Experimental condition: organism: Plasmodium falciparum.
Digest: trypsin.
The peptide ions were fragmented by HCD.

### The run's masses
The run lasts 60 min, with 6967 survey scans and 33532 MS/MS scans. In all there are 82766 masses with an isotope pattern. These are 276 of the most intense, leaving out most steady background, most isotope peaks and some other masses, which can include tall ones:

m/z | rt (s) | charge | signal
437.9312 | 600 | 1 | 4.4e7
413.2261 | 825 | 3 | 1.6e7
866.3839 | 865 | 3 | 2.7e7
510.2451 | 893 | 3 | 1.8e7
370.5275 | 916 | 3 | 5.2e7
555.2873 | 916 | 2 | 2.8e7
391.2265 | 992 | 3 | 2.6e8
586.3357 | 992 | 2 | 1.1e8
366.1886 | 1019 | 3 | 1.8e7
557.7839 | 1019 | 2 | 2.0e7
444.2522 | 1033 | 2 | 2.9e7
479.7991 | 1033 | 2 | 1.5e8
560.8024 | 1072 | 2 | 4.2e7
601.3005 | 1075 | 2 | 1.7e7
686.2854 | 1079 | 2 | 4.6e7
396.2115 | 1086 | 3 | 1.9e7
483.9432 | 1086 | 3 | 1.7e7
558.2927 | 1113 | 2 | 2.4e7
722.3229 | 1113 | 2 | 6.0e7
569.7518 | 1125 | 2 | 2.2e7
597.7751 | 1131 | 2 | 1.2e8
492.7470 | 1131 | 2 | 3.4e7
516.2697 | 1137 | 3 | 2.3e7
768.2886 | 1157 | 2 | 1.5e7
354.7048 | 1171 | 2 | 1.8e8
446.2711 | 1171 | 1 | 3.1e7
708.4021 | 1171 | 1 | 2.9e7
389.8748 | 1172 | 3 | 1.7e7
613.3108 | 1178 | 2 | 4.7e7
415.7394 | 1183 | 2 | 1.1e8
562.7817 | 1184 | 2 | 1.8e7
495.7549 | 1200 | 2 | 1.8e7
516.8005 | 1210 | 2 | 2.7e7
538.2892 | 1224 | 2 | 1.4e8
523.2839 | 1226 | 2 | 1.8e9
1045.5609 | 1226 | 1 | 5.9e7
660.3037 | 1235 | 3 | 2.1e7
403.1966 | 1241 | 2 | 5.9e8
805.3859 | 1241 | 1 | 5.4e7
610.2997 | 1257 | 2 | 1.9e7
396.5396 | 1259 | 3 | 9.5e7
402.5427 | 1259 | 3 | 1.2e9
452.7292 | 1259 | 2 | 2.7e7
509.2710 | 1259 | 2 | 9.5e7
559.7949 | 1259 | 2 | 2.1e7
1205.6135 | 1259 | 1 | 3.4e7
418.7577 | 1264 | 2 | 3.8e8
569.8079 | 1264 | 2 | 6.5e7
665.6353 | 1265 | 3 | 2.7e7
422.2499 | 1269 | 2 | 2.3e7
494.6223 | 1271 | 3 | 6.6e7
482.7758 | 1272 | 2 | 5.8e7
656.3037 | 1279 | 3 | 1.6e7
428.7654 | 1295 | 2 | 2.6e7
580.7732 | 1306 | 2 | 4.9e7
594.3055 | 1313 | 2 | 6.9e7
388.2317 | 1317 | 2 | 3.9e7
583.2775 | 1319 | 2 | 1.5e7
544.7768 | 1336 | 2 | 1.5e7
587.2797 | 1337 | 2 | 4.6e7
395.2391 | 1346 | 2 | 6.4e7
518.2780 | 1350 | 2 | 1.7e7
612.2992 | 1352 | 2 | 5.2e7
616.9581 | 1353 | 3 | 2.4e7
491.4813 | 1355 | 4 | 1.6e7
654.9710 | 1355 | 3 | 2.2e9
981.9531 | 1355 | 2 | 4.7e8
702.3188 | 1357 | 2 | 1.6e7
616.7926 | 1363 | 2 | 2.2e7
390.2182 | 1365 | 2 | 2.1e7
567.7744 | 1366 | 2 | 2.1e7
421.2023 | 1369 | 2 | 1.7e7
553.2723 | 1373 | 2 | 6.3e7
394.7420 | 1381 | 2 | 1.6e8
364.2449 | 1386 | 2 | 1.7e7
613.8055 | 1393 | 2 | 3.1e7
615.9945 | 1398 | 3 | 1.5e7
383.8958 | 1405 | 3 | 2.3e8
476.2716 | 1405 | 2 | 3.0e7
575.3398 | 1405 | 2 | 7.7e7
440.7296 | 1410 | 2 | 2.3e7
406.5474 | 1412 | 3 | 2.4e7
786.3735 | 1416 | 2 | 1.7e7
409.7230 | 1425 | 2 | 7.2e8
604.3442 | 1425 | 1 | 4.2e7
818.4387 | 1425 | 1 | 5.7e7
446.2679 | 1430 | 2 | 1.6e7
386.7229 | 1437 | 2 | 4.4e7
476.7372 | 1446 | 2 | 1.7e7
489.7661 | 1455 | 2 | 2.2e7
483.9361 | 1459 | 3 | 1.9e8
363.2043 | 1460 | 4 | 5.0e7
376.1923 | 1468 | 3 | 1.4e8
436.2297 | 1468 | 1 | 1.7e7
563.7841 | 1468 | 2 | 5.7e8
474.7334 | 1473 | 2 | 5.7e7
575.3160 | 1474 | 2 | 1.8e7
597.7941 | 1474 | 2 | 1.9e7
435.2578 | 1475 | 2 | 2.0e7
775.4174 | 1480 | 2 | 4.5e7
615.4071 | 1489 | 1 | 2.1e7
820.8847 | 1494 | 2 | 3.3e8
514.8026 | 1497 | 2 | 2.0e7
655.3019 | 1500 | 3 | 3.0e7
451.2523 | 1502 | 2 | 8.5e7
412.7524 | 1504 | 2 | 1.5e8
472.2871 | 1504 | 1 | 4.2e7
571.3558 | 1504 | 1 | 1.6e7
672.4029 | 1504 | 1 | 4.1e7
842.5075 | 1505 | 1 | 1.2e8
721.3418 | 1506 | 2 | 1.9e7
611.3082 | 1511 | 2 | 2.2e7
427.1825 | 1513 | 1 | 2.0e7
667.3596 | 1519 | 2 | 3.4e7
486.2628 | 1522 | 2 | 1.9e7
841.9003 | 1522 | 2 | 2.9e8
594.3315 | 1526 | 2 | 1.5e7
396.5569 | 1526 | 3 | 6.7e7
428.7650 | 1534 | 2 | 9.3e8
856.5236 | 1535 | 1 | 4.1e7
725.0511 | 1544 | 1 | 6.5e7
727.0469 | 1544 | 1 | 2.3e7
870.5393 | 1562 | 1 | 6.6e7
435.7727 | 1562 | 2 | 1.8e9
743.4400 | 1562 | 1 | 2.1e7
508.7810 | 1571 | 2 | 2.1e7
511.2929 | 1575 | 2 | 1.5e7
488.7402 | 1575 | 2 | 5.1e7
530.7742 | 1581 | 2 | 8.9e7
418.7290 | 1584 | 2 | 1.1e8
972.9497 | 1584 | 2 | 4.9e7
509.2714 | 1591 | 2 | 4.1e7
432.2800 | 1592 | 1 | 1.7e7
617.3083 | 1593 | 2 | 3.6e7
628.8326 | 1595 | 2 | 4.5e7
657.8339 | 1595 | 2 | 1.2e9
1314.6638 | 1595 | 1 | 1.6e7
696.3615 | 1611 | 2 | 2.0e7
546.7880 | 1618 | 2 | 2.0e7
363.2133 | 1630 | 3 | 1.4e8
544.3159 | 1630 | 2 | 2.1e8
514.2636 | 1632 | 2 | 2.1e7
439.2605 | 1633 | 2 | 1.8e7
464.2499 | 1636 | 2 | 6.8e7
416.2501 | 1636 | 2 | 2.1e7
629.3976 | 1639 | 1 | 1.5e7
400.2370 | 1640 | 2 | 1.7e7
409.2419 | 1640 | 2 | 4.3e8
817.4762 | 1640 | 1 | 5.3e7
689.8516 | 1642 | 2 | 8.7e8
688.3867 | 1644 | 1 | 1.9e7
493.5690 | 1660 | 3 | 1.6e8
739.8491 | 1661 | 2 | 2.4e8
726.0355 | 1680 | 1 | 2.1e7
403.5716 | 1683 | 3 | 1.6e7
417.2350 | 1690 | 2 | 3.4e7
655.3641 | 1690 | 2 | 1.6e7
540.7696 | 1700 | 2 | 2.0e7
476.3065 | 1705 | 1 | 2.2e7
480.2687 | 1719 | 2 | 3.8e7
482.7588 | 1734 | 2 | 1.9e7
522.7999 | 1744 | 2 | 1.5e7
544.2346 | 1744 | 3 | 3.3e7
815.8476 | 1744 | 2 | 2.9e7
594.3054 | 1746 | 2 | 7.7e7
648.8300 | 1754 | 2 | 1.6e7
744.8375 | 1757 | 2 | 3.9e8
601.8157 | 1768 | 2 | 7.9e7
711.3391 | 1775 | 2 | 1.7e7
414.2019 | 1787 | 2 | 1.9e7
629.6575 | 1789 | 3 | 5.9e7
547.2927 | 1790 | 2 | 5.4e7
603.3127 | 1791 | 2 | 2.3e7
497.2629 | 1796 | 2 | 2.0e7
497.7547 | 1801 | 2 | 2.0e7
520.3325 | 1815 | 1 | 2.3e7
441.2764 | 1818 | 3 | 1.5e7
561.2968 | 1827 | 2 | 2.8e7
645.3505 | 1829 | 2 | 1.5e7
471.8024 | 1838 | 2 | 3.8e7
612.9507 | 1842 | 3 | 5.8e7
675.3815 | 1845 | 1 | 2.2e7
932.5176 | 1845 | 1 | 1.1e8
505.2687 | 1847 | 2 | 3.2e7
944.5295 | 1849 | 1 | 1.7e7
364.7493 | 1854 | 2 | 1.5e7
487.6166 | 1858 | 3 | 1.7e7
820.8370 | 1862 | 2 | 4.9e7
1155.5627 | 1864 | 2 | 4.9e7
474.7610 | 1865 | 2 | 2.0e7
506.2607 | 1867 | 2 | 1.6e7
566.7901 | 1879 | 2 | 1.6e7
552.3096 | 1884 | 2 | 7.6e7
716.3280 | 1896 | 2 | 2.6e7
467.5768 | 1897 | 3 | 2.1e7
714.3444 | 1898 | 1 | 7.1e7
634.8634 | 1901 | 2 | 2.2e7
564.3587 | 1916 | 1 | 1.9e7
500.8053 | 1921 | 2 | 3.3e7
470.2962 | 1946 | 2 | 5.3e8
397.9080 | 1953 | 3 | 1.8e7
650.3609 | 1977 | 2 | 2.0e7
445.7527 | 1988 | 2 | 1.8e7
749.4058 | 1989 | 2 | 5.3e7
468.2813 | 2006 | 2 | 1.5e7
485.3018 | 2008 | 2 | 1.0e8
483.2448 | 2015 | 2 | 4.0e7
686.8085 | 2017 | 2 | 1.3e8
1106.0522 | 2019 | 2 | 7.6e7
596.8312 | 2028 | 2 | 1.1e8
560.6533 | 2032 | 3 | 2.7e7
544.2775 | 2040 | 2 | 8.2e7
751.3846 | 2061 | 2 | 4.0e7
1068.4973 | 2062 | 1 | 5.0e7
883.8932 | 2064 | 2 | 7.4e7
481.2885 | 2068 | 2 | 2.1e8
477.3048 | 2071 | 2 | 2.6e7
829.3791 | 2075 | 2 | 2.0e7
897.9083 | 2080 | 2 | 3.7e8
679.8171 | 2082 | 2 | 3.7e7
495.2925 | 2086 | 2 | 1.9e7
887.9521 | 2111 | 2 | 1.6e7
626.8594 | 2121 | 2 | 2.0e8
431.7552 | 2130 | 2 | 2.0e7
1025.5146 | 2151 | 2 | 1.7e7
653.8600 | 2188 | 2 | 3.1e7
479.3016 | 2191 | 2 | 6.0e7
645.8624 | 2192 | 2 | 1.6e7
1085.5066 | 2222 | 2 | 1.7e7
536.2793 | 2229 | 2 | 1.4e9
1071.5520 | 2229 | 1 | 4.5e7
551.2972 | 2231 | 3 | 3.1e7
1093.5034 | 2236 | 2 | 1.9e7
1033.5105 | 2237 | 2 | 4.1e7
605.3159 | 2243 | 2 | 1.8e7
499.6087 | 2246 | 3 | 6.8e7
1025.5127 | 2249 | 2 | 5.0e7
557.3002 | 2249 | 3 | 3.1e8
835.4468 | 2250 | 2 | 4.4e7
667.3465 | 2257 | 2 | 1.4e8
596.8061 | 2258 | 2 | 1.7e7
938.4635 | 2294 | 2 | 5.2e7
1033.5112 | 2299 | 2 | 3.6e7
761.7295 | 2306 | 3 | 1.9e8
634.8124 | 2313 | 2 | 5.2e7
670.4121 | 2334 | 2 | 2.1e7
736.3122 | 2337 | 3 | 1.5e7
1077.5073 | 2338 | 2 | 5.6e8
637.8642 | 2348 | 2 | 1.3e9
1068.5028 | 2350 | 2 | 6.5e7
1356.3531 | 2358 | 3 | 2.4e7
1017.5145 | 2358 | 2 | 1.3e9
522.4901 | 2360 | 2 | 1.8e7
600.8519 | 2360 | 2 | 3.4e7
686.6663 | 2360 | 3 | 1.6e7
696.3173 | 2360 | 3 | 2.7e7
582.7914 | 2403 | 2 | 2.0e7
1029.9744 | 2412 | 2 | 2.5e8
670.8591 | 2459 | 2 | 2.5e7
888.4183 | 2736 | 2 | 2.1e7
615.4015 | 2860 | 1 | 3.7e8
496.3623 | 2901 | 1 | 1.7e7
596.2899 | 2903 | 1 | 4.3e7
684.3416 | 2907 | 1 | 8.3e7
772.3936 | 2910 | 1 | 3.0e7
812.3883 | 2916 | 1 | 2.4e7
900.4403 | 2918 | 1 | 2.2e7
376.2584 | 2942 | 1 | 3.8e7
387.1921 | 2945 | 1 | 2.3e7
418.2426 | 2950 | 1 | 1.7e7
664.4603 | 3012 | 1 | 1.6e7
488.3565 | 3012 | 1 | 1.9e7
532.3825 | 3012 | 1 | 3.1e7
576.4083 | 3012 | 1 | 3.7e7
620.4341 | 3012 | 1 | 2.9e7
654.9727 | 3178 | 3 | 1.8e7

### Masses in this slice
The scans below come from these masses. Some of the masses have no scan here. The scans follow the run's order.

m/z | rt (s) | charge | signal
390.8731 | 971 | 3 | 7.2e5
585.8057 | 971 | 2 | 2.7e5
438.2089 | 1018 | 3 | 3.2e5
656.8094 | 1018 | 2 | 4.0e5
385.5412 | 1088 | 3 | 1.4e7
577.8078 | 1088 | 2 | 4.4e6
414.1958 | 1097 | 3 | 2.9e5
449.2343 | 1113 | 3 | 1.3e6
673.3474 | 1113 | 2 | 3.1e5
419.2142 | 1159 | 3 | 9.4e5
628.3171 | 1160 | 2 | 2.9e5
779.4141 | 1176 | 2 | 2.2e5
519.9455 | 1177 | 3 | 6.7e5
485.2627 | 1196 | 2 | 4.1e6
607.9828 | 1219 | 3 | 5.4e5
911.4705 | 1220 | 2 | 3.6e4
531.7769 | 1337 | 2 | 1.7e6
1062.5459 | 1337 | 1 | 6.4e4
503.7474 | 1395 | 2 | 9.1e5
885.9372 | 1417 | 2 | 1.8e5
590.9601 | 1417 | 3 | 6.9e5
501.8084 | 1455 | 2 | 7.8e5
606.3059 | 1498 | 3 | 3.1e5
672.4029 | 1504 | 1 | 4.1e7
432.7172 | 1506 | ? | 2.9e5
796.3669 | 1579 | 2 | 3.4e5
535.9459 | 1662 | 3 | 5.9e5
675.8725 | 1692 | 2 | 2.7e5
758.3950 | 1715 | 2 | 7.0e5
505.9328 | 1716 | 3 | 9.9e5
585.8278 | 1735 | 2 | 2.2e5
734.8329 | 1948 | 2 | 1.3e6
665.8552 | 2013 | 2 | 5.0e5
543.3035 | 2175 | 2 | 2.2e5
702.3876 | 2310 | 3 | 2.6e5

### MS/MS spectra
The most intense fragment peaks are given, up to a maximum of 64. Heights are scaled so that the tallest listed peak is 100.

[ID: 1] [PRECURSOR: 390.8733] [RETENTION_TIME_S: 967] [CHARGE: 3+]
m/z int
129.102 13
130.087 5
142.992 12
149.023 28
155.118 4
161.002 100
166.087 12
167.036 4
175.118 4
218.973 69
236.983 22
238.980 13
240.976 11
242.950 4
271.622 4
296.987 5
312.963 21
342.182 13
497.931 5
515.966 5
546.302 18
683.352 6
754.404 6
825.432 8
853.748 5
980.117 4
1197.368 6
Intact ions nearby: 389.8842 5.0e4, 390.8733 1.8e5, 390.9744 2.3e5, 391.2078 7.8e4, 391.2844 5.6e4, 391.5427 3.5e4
ID: VM[Oxidation]VAAHGNSLR
Reliability: probable, 90%
Competing matches: -
Matched peaks:
y1 +R: 175.118
y5: 546.302
y6 +H: 683.352
y6++: 342.182
y7 +A: 754.404
y8 +A: 825.432

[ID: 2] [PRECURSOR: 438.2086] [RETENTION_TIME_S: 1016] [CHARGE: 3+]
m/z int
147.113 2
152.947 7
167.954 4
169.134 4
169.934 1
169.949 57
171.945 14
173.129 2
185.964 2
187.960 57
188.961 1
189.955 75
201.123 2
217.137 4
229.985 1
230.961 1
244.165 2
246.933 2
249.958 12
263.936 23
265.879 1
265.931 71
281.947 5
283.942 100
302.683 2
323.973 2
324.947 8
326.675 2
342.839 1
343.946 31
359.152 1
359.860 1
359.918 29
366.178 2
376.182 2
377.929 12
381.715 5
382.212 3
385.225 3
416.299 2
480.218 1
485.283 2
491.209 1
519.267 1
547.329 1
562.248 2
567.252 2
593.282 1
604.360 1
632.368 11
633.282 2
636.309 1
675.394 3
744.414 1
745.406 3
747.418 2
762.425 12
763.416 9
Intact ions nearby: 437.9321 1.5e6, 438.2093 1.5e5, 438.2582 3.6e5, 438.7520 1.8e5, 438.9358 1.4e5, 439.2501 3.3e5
ID: DIHNSLAADNDK
Reliability: probable, 90%
Competing matches: -
Matched peaks:
y1 +K: 147.113
y3 +ND: 376.182
y4 +D: 491.209
y5 +A: 562.248
y6 +A: 633.282
b3 +DIH: 366.178
b4 +N: 480.218
b5 +S: 567.252
y3-NH3: 359.152
a2: 201.123

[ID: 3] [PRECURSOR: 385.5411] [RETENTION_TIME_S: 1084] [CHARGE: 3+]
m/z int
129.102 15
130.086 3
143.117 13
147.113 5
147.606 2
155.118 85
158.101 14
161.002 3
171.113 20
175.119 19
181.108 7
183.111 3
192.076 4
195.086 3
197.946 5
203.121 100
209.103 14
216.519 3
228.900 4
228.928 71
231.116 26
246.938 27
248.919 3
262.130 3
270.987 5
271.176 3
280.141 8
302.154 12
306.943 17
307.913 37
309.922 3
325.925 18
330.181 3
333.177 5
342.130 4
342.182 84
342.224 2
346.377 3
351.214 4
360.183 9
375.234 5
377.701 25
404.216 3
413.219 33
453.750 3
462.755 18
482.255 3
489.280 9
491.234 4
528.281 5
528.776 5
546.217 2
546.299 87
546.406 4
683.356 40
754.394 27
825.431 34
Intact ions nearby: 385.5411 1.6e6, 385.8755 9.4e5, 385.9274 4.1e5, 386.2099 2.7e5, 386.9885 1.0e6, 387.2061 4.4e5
Against scan 1, this peptide measures about 16.00 Da lighter. The peaks in common include scan 1's y1, y5, y6, y6++, y7 and y8.
ID: VMVAAHGNSLR
Reliability: secure, 99%
Competing matches: -
Matched peaks:
y1 +R: 175.119
y3 +SL: 375.234
y4 +N: 489.280
y5 +G: 546.299
y6 +H: 683.356
y6++: 342.182
y7 +A: 754.394
y7++: 377.701
y8 +A: 825.431
y8++: 413.219
y9++ +V: 462.755
b2 +VM: 231.116
b3 +V: 330.181
y2-NH3: 271.176
y6-H2O++: 333.177
y8-H2O++: 404.216
y9-H2O++: 453.750
a2: 203.121
int. VA-CO: 143.117
int. VA: 171.113
int. AH-CO: 181.108
int. HG: 195.086
int. AH: 209.103
int. AAH: 280.141
int. MVA: 302.154

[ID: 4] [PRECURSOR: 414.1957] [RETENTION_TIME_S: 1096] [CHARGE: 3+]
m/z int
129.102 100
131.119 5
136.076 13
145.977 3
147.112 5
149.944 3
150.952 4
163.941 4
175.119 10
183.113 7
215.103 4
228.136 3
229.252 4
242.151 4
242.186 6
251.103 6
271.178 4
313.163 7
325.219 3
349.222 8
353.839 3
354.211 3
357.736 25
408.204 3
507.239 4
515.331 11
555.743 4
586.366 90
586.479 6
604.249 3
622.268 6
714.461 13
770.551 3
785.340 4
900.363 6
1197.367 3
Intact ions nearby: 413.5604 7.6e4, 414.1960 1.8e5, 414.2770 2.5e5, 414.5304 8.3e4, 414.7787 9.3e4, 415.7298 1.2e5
ID: unidentified

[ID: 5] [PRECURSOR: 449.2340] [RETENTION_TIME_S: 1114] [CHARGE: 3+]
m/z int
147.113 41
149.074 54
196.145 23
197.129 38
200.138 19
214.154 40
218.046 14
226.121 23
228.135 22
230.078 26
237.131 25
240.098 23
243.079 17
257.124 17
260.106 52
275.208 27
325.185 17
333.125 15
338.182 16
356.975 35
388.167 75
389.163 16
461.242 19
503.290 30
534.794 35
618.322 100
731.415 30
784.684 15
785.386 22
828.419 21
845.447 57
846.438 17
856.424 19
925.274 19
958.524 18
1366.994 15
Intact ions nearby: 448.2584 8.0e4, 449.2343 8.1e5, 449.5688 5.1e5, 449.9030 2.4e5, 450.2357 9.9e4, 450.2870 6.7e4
ID: MQQINIDNNKK
Reliability: secure, 99%
Competing matches: -
Matched peaks:
y1 +K: 147.113
y2 +K: 275.208
y4 +NN: 503.290
y5 +D: 618.322
y6 +I: 731.415
y7 +N: 845.447
y8 +I: 958.524
b2 +MQ: 260.106
b3 +Q: 388.167
y7-NH3: 828.419
y9-H2O++: 534.794
b2-NH3: 243.079
int. IN-CO: 200.138
int. IN: 228.135
int. DN: 230.078
int. QQ: 257.124

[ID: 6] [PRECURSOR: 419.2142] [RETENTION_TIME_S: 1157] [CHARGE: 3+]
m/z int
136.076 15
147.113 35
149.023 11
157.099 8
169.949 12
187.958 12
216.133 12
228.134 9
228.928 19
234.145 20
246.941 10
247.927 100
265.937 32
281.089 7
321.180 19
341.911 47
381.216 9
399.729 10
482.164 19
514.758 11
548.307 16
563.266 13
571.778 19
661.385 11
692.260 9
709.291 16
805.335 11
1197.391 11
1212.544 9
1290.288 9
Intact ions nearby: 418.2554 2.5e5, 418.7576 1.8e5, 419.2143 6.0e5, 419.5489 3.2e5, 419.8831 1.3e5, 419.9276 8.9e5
ID: INDDHINISSK
Reliability: secure, 99%
Competing matches: -
Matched peaks:
y1 +K: 147.113
y2 +S: 234.145
y3 +S: 321.180
y5 +NI: 548.307
y6 +I: 661.385
y7++ +H: 399.729
y9++ +DD: 514.758
y10++ +N: 571.778
b2 +IN: 228.134
y2-H2O: 216.133
y10-NH3++: 563.266
b7-NH3: 805.335
int. NDDH: 482.164

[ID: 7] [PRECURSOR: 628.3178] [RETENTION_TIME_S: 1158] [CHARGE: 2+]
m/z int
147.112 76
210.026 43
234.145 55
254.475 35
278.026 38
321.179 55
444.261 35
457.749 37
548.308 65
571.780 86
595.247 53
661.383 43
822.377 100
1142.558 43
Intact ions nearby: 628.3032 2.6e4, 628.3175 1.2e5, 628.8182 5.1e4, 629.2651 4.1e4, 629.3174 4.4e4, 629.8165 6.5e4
The same neutral mass as scan 6, at another charge and at about the same time. Shared peaks include scan 6's y1, y2, y3, y5, y6 and y10++.
ID: INDDHINISSK
Reliability: secure, 99%
Competing matches: -
Matched peaks:
y1 +K: 147.112
y2 +S: 234.145
y3 +S: 321.179
y5 +NI: 548.308
y6 +I: 661.383
y10: 1142.558
y10++: 571.780
b5: 595.247
b7 +IN: 822.377

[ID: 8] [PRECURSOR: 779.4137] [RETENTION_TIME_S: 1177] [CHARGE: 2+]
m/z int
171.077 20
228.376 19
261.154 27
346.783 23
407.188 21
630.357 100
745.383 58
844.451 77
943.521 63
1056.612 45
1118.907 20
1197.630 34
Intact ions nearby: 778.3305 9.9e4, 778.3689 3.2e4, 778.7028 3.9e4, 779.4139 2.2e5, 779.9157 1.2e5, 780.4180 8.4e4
ID: STANQLVVDGPSKGGK
Reliability: probable, 90%
Competing matches: -
Matched peaks:
y3 +GGK: 261.154
y7: 630.357
y8 +D: 745.383
y9 +V: 844.451
y10 +V: 943.521
y11 +L: 1056.612
b2-H2O: 171.077

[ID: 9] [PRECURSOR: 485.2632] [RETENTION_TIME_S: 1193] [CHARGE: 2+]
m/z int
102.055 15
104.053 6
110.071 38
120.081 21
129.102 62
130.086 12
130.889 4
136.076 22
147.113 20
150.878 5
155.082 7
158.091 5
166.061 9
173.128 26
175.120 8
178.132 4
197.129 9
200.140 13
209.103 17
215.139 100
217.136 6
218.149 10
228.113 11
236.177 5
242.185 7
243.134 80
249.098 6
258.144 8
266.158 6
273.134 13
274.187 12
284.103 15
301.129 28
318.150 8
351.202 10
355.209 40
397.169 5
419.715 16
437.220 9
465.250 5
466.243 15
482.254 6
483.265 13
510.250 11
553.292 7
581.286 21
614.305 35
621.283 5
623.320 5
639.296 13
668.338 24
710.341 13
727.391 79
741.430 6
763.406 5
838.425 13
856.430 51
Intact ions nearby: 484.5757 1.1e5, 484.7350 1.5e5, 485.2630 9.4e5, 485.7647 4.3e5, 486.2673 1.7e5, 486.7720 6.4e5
ID: IELMQHAK
Reliability: secure, 99%
Competing matches: -
Matched peaks:
y1 +K: 147.113
y2 +A: 218.149
y3 +H: 355.209
y4 +Q: 483.265
y5 +M: 614.305
y6 +L: 727.391
y7 +E: 856.430
b2 +IE: 243.134
y1-H2O: 129.102
y1-NH3: 130.086
y2-H2O: 200.140
y4-NH3: 466.243
y7-H2O: 838.425
y7-H2O++: 419.715
a2: 215.139
int. HA: 209.103
int. LMQH: 510.250
imm E: 102.055
imm M: 104.053
imm H: 110.071

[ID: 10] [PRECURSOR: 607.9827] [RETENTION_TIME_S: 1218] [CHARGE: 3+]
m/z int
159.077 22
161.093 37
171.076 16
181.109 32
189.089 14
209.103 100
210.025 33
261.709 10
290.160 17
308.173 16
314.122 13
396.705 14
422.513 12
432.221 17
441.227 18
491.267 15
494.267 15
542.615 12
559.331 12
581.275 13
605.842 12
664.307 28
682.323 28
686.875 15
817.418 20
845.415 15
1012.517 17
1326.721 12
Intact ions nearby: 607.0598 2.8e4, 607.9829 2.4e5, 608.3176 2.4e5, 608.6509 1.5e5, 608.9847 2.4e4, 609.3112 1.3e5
ID: HAVSEGTKAVTKYTTSAA
Reliability: probable, 90%
Competing matches: -
Matched peaks:
y2 +AA: 161.093
y10: 1012.517
b2 +HA: 209.103
b3 +V: 308.173
b6 +SEG: 581.275
b7 +T: 682.323
b9++ +KA: 441.227
b13++: 686.875
b3-H2O: 290.160
b7-H2O: 664.307
b8-H2O++: 396.705
b9-H2O++: 432.221
a2: 181.109
int. GT: 159.077
int. TS-H2O: 171.076
int. TS: 189.089

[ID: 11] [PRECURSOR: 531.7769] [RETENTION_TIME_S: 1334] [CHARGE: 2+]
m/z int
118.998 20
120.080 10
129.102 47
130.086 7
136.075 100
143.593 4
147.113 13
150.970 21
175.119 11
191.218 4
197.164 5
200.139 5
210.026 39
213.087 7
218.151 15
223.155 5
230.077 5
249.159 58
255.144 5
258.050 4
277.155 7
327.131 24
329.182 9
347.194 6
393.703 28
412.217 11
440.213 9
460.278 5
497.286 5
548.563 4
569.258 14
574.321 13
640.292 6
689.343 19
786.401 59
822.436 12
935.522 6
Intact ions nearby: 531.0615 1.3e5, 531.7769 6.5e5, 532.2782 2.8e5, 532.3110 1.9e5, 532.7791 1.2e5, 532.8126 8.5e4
ID: IYPDNIEAK
Reliability: secure, 99%
Competing matches: -
Matched peaks:
y1 +K: 147.113
y2 +A: 218.151
y3 +E: 347.194
y4 +I: 460.278
y5 +N: 574.321
y6 +D: 689.343
y7 +P: 786.401
y7++: 393.703
b2 +IY: 277.155
y1-H2O: 129.102
y1-NH3: 130.086
y2-H2O: 200.139
y3-H2O: 329.182
a2: 249.159
int. PD: 213.087
int. DN: 230.077
int. PDN: 327.131
int. PDNI: 440.213
int. PDNIE: 569.258
int. PDNIEA: 640.292
imm Y: 136.075

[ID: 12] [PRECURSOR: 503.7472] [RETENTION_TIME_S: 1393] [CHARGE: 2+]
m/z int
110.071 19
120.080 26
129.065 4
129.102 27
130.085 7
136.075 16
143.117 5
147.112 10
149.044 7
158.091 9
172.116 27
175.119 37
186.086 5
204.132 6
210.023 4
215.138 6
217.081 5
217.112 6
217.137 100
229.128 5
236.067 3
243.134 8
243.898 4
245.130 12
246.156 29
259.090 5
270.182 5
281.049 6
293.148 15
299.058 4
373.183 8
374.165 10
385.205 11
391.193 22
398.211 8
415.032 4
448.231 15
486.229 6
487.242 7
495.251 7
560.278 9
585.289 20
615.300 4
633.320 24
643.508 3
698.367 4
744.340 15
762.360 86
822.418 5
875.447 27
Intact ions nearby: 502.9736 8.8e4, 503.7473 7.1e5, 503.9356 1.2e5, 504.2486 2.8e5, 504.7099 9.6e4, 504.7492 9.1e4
ID: MLEEISER
Reliability: probable, 95%
Competing matches: -
Matched peaks:
y1 +R: 175.119
y3 +SE: 391.193
y5 +EI: 633.320
y6 +E: 762.360
y7 +L: 875.447
b2 +ML: 245.130
y1-NH3: 158.091
y3-H2O: 373.183
y3-NH3: 374.165
a2: 217.137
int. LE-CO: 215.138
int. SE: 217.081
int. LE: 243.134
int. EE: 259.090

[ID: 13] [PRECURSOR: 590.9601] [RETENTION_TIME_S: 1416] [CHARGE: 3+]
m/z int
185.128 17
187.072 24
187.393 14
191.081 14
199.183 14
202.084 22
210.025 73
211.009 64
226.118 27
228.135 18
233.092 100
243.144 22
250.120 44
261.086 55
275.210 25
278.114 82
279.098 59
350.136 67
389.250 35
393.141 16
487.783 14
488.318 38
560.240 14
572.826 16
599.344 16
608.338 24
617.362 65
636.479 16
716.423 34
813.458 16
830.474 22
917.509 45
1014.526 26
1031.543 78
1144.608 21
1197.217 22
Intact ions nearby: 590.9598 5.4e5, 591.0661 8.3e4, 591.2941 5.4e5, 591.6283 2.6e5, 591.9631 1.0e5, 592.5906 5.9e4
ID: YNYDALNSNVEVNKK
Reliability: secure, 99%
Competing matches: -
Matched peaks:
y2 +KK: 275.210
y3 +N: 389.250
y4 +V: 488.318
y5 +E: 617.362
y6 +V: 716.423
y7 +N: 830.474
y8 +S: 917.509
y9 +N: 1031.543
y10++ +L: 572.826
y11++ +A: 608.338
b2 +YN: 278.114
y5-H2O: 599.344
y7-NH3: 813.458
y9-NH3: 1014.526
b2-NH3: 261.086
a2: 250.120
int. AL: 185.128
int. DA: 187.072
int. NS: 202.084
int. LN: 228.135
int. NK: 243.144
int. YD: 279.098
int. YDA: 350.136
int. NYD: 393.141

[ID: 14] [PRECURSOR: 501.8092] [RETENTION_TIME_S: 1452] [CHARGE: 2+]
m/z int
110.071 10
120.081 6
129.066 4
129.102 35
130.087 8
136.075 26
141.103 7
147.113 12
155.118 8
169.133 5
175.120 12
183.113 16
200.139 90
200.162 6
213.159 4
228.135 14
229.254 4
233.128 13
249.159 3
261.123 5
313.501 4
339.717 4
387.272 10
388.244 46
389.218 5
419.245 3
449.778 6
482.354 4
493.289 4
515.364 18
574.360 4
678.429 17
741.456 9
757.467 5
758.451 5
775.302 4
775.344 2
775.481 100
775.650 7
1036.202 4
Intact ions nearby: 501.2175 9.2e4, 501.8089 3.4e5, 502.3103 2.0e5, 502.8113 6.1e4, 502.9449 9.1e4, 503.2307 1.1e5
ID: NLPYKIVR
Reliability: secure, 99%
Competing matches: -
Matched peaks:
y1 +R: 175.120
y3 +IV: 387.272
y4 +K: 515.364
y5 +Y: 678.429
y5++: 339.717
y6 +P: 775.481
y6++: 388.244
b2 +NL: 228.135
y6-NH3: 758.451
a2: 200.139
p-NH3++: 493.289
int. IV: 213.159
int. PY-CO: 233.128
int. PY: 261.123
int. PYK: 389.218
imm Y: 136.075

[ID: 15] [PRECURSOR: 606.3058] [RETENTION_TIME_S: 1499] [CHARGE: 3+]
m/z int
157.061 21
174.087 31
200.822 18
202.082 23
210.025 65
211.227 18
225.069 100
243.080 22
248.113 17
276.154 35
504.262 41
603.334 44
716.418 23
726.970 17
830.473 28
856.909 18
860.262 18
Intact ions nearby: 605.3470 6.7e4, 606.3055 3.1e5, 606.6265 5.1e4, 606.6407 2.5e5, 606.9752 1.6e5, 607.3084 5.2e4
ID: NSNTNNVDKNIVDLEK
Reliability: probable, 90%
Competing matches: -
Matched peaks:
y2 +EK: 276.154
y4 +DL: 504.262
y5 +V: 603.334
y6 +I: 716.418
y7 +N: 830.473
b2 +NS: 202.082
a2: 174.087

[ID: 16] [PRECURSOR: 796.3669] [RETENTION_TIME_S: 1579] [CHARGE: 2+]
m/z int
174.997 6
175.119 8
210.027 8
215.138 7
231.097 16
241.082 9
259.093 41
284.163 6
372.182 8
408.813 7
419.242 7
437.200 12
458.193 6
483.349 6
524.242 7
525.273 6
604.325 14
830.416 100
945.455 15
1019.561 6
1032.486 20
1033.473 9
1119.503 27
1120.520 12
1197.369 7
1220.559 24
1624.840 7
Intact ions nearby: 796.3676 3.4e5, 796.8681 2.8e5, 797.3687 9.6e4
ID: EELTSSDPEGQIMR
Reliability: secure, 99%
Competing matches: -
Matched peaks:
y1 +R: 175.119
y3 +IM: 419.242
y5 +GQ: 604.325
y7 +PE: 830.416
y8 +D: 945.455
y9 +S: 1032.486
y10 +S: 1119.503
y11 +T: 1220.559
b2 +EE: 259.093
b3 +L: 372.182
b2-H2O: 241.082
a2: 231.097
int. LT: 215.138

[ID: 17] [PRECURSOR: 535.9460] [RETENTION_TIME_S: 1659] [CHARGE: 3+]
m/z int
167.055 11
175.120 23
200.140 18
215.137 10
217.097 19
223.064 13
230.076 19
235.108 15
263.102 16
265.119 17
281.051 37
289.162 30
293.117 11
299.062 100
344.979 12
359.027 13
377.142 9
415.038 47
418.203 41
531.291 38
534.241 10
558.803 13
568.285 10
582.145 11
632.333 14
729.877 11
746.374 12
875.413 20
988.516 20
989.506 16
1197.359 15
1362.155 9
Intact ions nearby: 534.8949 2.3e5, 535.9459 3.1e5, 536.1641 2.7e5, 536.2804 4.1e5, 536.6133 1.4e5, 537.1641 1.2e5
ID: FDNIKLENTIENR
Reliability: secure, 99%
Competing matches: -
Matched peaks:
y1 +R: 175.120
y2 +N: 289.162
y3 +E: 418.203
y4 +I: 531.291
y5 +T: 632.333
y6 +N: 746.374
y7 +E: 875.413
y8 +L: 988.516
y9++ +K: 558.803
y12++ +DNI: 729.877
b2 +FD: 263.102
b3 +N: 377.142
a2: 235.108

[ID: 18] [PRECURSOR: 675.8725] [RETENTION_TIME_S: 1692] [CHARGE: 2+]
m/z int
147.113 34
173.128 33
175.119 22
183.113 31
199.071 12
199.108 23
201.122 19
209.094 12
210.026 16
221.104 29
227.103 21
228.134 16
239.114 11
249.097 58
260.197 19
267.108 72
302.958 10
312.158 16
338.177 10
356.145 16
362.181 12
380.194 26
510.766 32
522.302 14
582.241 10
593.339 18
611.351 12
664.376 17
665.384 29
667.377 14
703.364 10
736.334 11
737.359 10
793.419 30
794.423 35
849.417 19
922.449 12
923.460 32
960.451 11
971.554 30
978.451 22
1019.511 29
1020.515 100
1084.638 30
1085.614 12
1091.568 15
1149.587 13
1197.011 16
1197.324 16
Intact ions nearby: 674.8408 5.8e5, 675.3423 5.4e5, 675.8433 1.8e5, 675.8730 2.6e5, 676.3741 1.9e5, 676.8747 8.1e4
ID: EHLNNQLEILK
Reliability: secure, 99%
Competing matches: -
Matched peaks:
y1 +K: 147.113
y2 +L: 260.197
y8: 971.554
y9 +L: 1084.638
y10++ +H: 611.351
b2 +EH: 267.108
b3 +L: 380.194
b6 +NNQ: 736.334
b7 +L: 849.417
b8 +E: 978.451
b9 +I: 1091.568
b2-H2O: 249.097
b3-H2O: 362.181
b8-H2O: 960.451
a2: 239.114

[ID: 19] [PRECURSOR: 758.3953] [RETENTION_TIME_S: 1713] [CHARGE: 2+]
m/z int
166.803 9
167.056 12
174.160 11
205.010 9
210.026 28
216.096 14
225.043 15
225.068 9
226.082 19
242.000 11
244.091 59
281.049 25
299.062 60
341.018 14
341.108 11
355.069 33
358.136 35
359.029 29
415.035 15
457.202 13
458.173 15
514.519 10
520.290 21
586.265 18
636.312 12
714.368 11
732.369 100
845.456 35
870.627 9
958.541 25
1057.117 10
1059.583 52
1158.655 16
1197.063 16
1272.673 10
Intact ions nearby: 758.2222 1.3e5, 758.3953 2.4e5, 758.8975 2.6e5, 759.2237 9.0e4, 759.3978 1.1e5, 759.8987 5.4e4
ID: NENVTLLPDMNKK
Reliability: secure, 99%
Competing matches: -
Matched peaks:
y4: 520.290
y6 +PD: 732.369
y7 +L: 845.456
y8 +L: 958.541
y9 +T: 1059.583
y10 +V: 1158.655
y11 +N: 1272.673
b2 +NE: 244.091
b3 +N: 358.136
b4 +V: 457.202
y6-H2O: 714.368
b2-H2O: 226.082
b3-NH3: 341.108
a2: 216.096
int. PDMNK: 586.265

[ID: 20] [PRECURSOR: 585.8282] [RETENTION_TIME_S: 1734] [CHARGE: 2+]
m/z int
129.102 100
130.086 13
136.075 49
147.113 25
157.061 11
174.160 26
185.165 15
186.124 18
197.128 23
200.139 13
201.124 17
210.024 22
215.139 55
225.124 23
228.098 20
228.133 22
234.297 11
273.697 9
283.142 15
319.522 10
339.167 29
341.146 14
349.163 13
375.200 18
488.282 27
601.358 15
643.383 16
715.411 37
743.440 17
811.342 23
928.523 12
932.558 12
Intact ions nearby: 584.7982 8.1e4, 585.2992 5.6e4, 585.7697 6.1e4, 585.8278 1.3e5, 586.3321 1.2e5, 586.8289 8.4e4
ID: EINVNIINNK
Reliability: secure, 99%
Competing matches: -
Matched peaks:
y1 +K: 147.113
y3 +NN: 375.200
y4 +I: 488.282
y6 +NI: 715.411
y8 +NV: 928.523
y1-H2O: 129.102
y1-NH3: 130.086
b2-H2O: 225.124
b3-H2O: 339.167
a2: 215.139

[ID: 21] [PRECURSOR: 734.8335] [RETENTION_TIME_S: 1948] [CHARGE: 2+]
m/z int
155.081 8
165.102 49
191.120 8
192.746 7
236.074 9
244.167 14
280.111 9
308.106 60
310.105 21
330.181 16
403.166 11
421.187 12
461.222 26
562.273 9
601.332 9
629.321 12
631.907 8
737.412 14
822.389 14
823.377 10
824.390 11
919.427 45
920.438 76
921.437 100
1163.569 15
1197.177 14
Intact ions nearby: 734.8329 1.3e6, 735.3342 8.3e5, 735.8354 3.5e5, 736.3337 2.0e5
ID: FC[Carbamidomethyl]LEPPYTGPC[Carbamidomethyl]K
Reliability: secure, 98%
Competing matches: -
Matched peaks:
y4: 461.222
y5 +T: 562.273
y7 +PY: 822.389
y8 +P: 919.427
b2 +FC[Carbamidomethyl]: 308.106
b3 +L: 421.187
a2: 280.111
int. C[Carbamidomethyl]LE: 403.166

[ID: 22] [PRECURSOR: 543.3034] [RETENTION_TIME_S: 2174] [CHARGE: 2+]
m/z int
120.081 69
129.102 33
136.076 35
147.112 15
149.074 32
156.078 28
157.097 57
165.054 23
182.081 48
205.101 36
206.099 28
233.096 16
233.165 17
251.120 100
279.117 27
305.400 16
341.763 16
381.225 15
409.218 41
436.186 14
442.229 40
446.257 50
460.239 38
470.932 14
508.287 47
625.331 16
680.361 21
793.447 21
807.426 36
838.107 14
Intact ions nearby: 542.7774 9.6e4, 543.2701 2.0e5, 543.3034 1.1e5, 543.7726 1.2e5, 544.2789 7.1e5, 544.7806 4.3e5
ID: unknown

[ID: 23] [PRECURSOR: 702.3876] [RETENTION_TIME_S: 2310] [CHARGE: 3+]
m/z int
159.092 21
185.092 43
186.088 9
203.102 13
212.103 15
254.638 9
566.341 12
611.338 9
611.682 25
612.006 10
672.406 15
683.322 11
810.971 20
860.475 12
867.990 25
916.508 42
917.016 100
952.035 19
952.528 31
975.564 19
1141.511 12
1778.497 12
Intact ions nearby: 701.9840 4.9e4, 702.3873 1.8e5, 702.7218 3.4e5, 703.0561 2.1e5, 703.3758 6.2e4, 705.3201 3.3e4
ID: TTAPNNYLVRPSFGLISVR
Reliability: probable, 90%
Competing matches: -
Matched peaks:
y9: 975.564
y10++ +R: 566.341
y12++ +LV: 672.406
y14++ +NY: 810.971
y15++ +N: 867.990
y16++ +P: 916.508
y17++ +A: 952.035
b2 +TT: 203.102
b2-H2O: 185.092
int. PN: 212.103

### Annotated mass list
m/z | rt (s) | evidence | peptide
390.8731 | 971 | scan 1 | VM[Oxidation]VAAHGNSLR
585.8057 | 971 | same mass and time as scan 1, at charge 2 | VM[Oxidation]VAAHGNSLR
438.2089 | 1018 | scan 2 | DIHNSLAADNDK
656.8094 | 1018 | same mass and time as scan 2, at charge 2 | DIHNSLAADNDK
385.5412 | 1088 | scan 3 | VMVAAHGNSLR
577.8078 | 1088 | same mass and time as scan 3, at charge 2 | VMVAAHGNSLR
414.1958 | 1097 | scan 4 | unassigned
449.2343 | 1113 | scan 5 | MQQINIDNNKK
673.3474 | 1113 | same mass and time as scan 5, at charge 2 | MQQINIDNNKK
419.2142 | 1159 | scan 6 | INDDHINISSK
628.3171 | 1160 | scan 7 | INDDHINISSK
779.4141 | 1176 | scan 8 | STANQLVVDGPSKGGK
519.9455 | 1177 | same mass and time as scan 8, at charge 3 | STANQLVVDGPSKGGK
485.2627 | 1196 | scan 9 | IELMQHAK
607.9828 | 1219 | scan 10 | HAVSEGTKAVTKYTTSAA
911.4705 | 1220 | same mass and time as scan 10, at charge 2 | HAVSEGTKAVTKYTTSAA
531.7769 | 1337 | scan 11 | IYPDNIEAK
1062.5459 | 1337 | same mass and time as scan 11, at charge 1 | IYPDNIEAK
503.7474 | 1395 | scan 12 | MLEEISER
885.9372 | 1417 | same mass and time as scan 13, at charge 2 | YNYDALNSNVEVNKK
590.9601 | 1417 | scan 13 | YNYDALNSNVEVNKK
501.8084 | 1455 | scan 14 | NLPYKIVR
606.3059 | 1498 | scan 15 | NSNTNNVDKNIVDLEK
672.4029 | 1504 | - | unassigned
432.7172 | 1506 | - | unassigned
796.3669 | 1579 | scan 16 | EELTSSDPEGQIMR
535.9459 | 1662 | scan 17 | FDNIKLENTIENR
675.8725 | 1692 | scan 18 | EHLNNQLEILK
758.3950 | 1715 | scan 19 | NENVTLLPDMNKK
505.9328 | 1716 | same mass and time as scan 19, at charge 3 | NENVTLLPDMNKK
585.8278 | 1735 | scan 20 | EINVNIINNK
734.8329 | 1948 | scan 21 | FC[Carbamidomethyl]LEPPYTGPC[Carbamidomethyl]K
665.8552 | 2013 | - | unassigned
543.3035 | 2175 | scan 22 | unassigned
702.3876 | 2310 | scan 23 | TTAPNNYLVRPSFGLISVR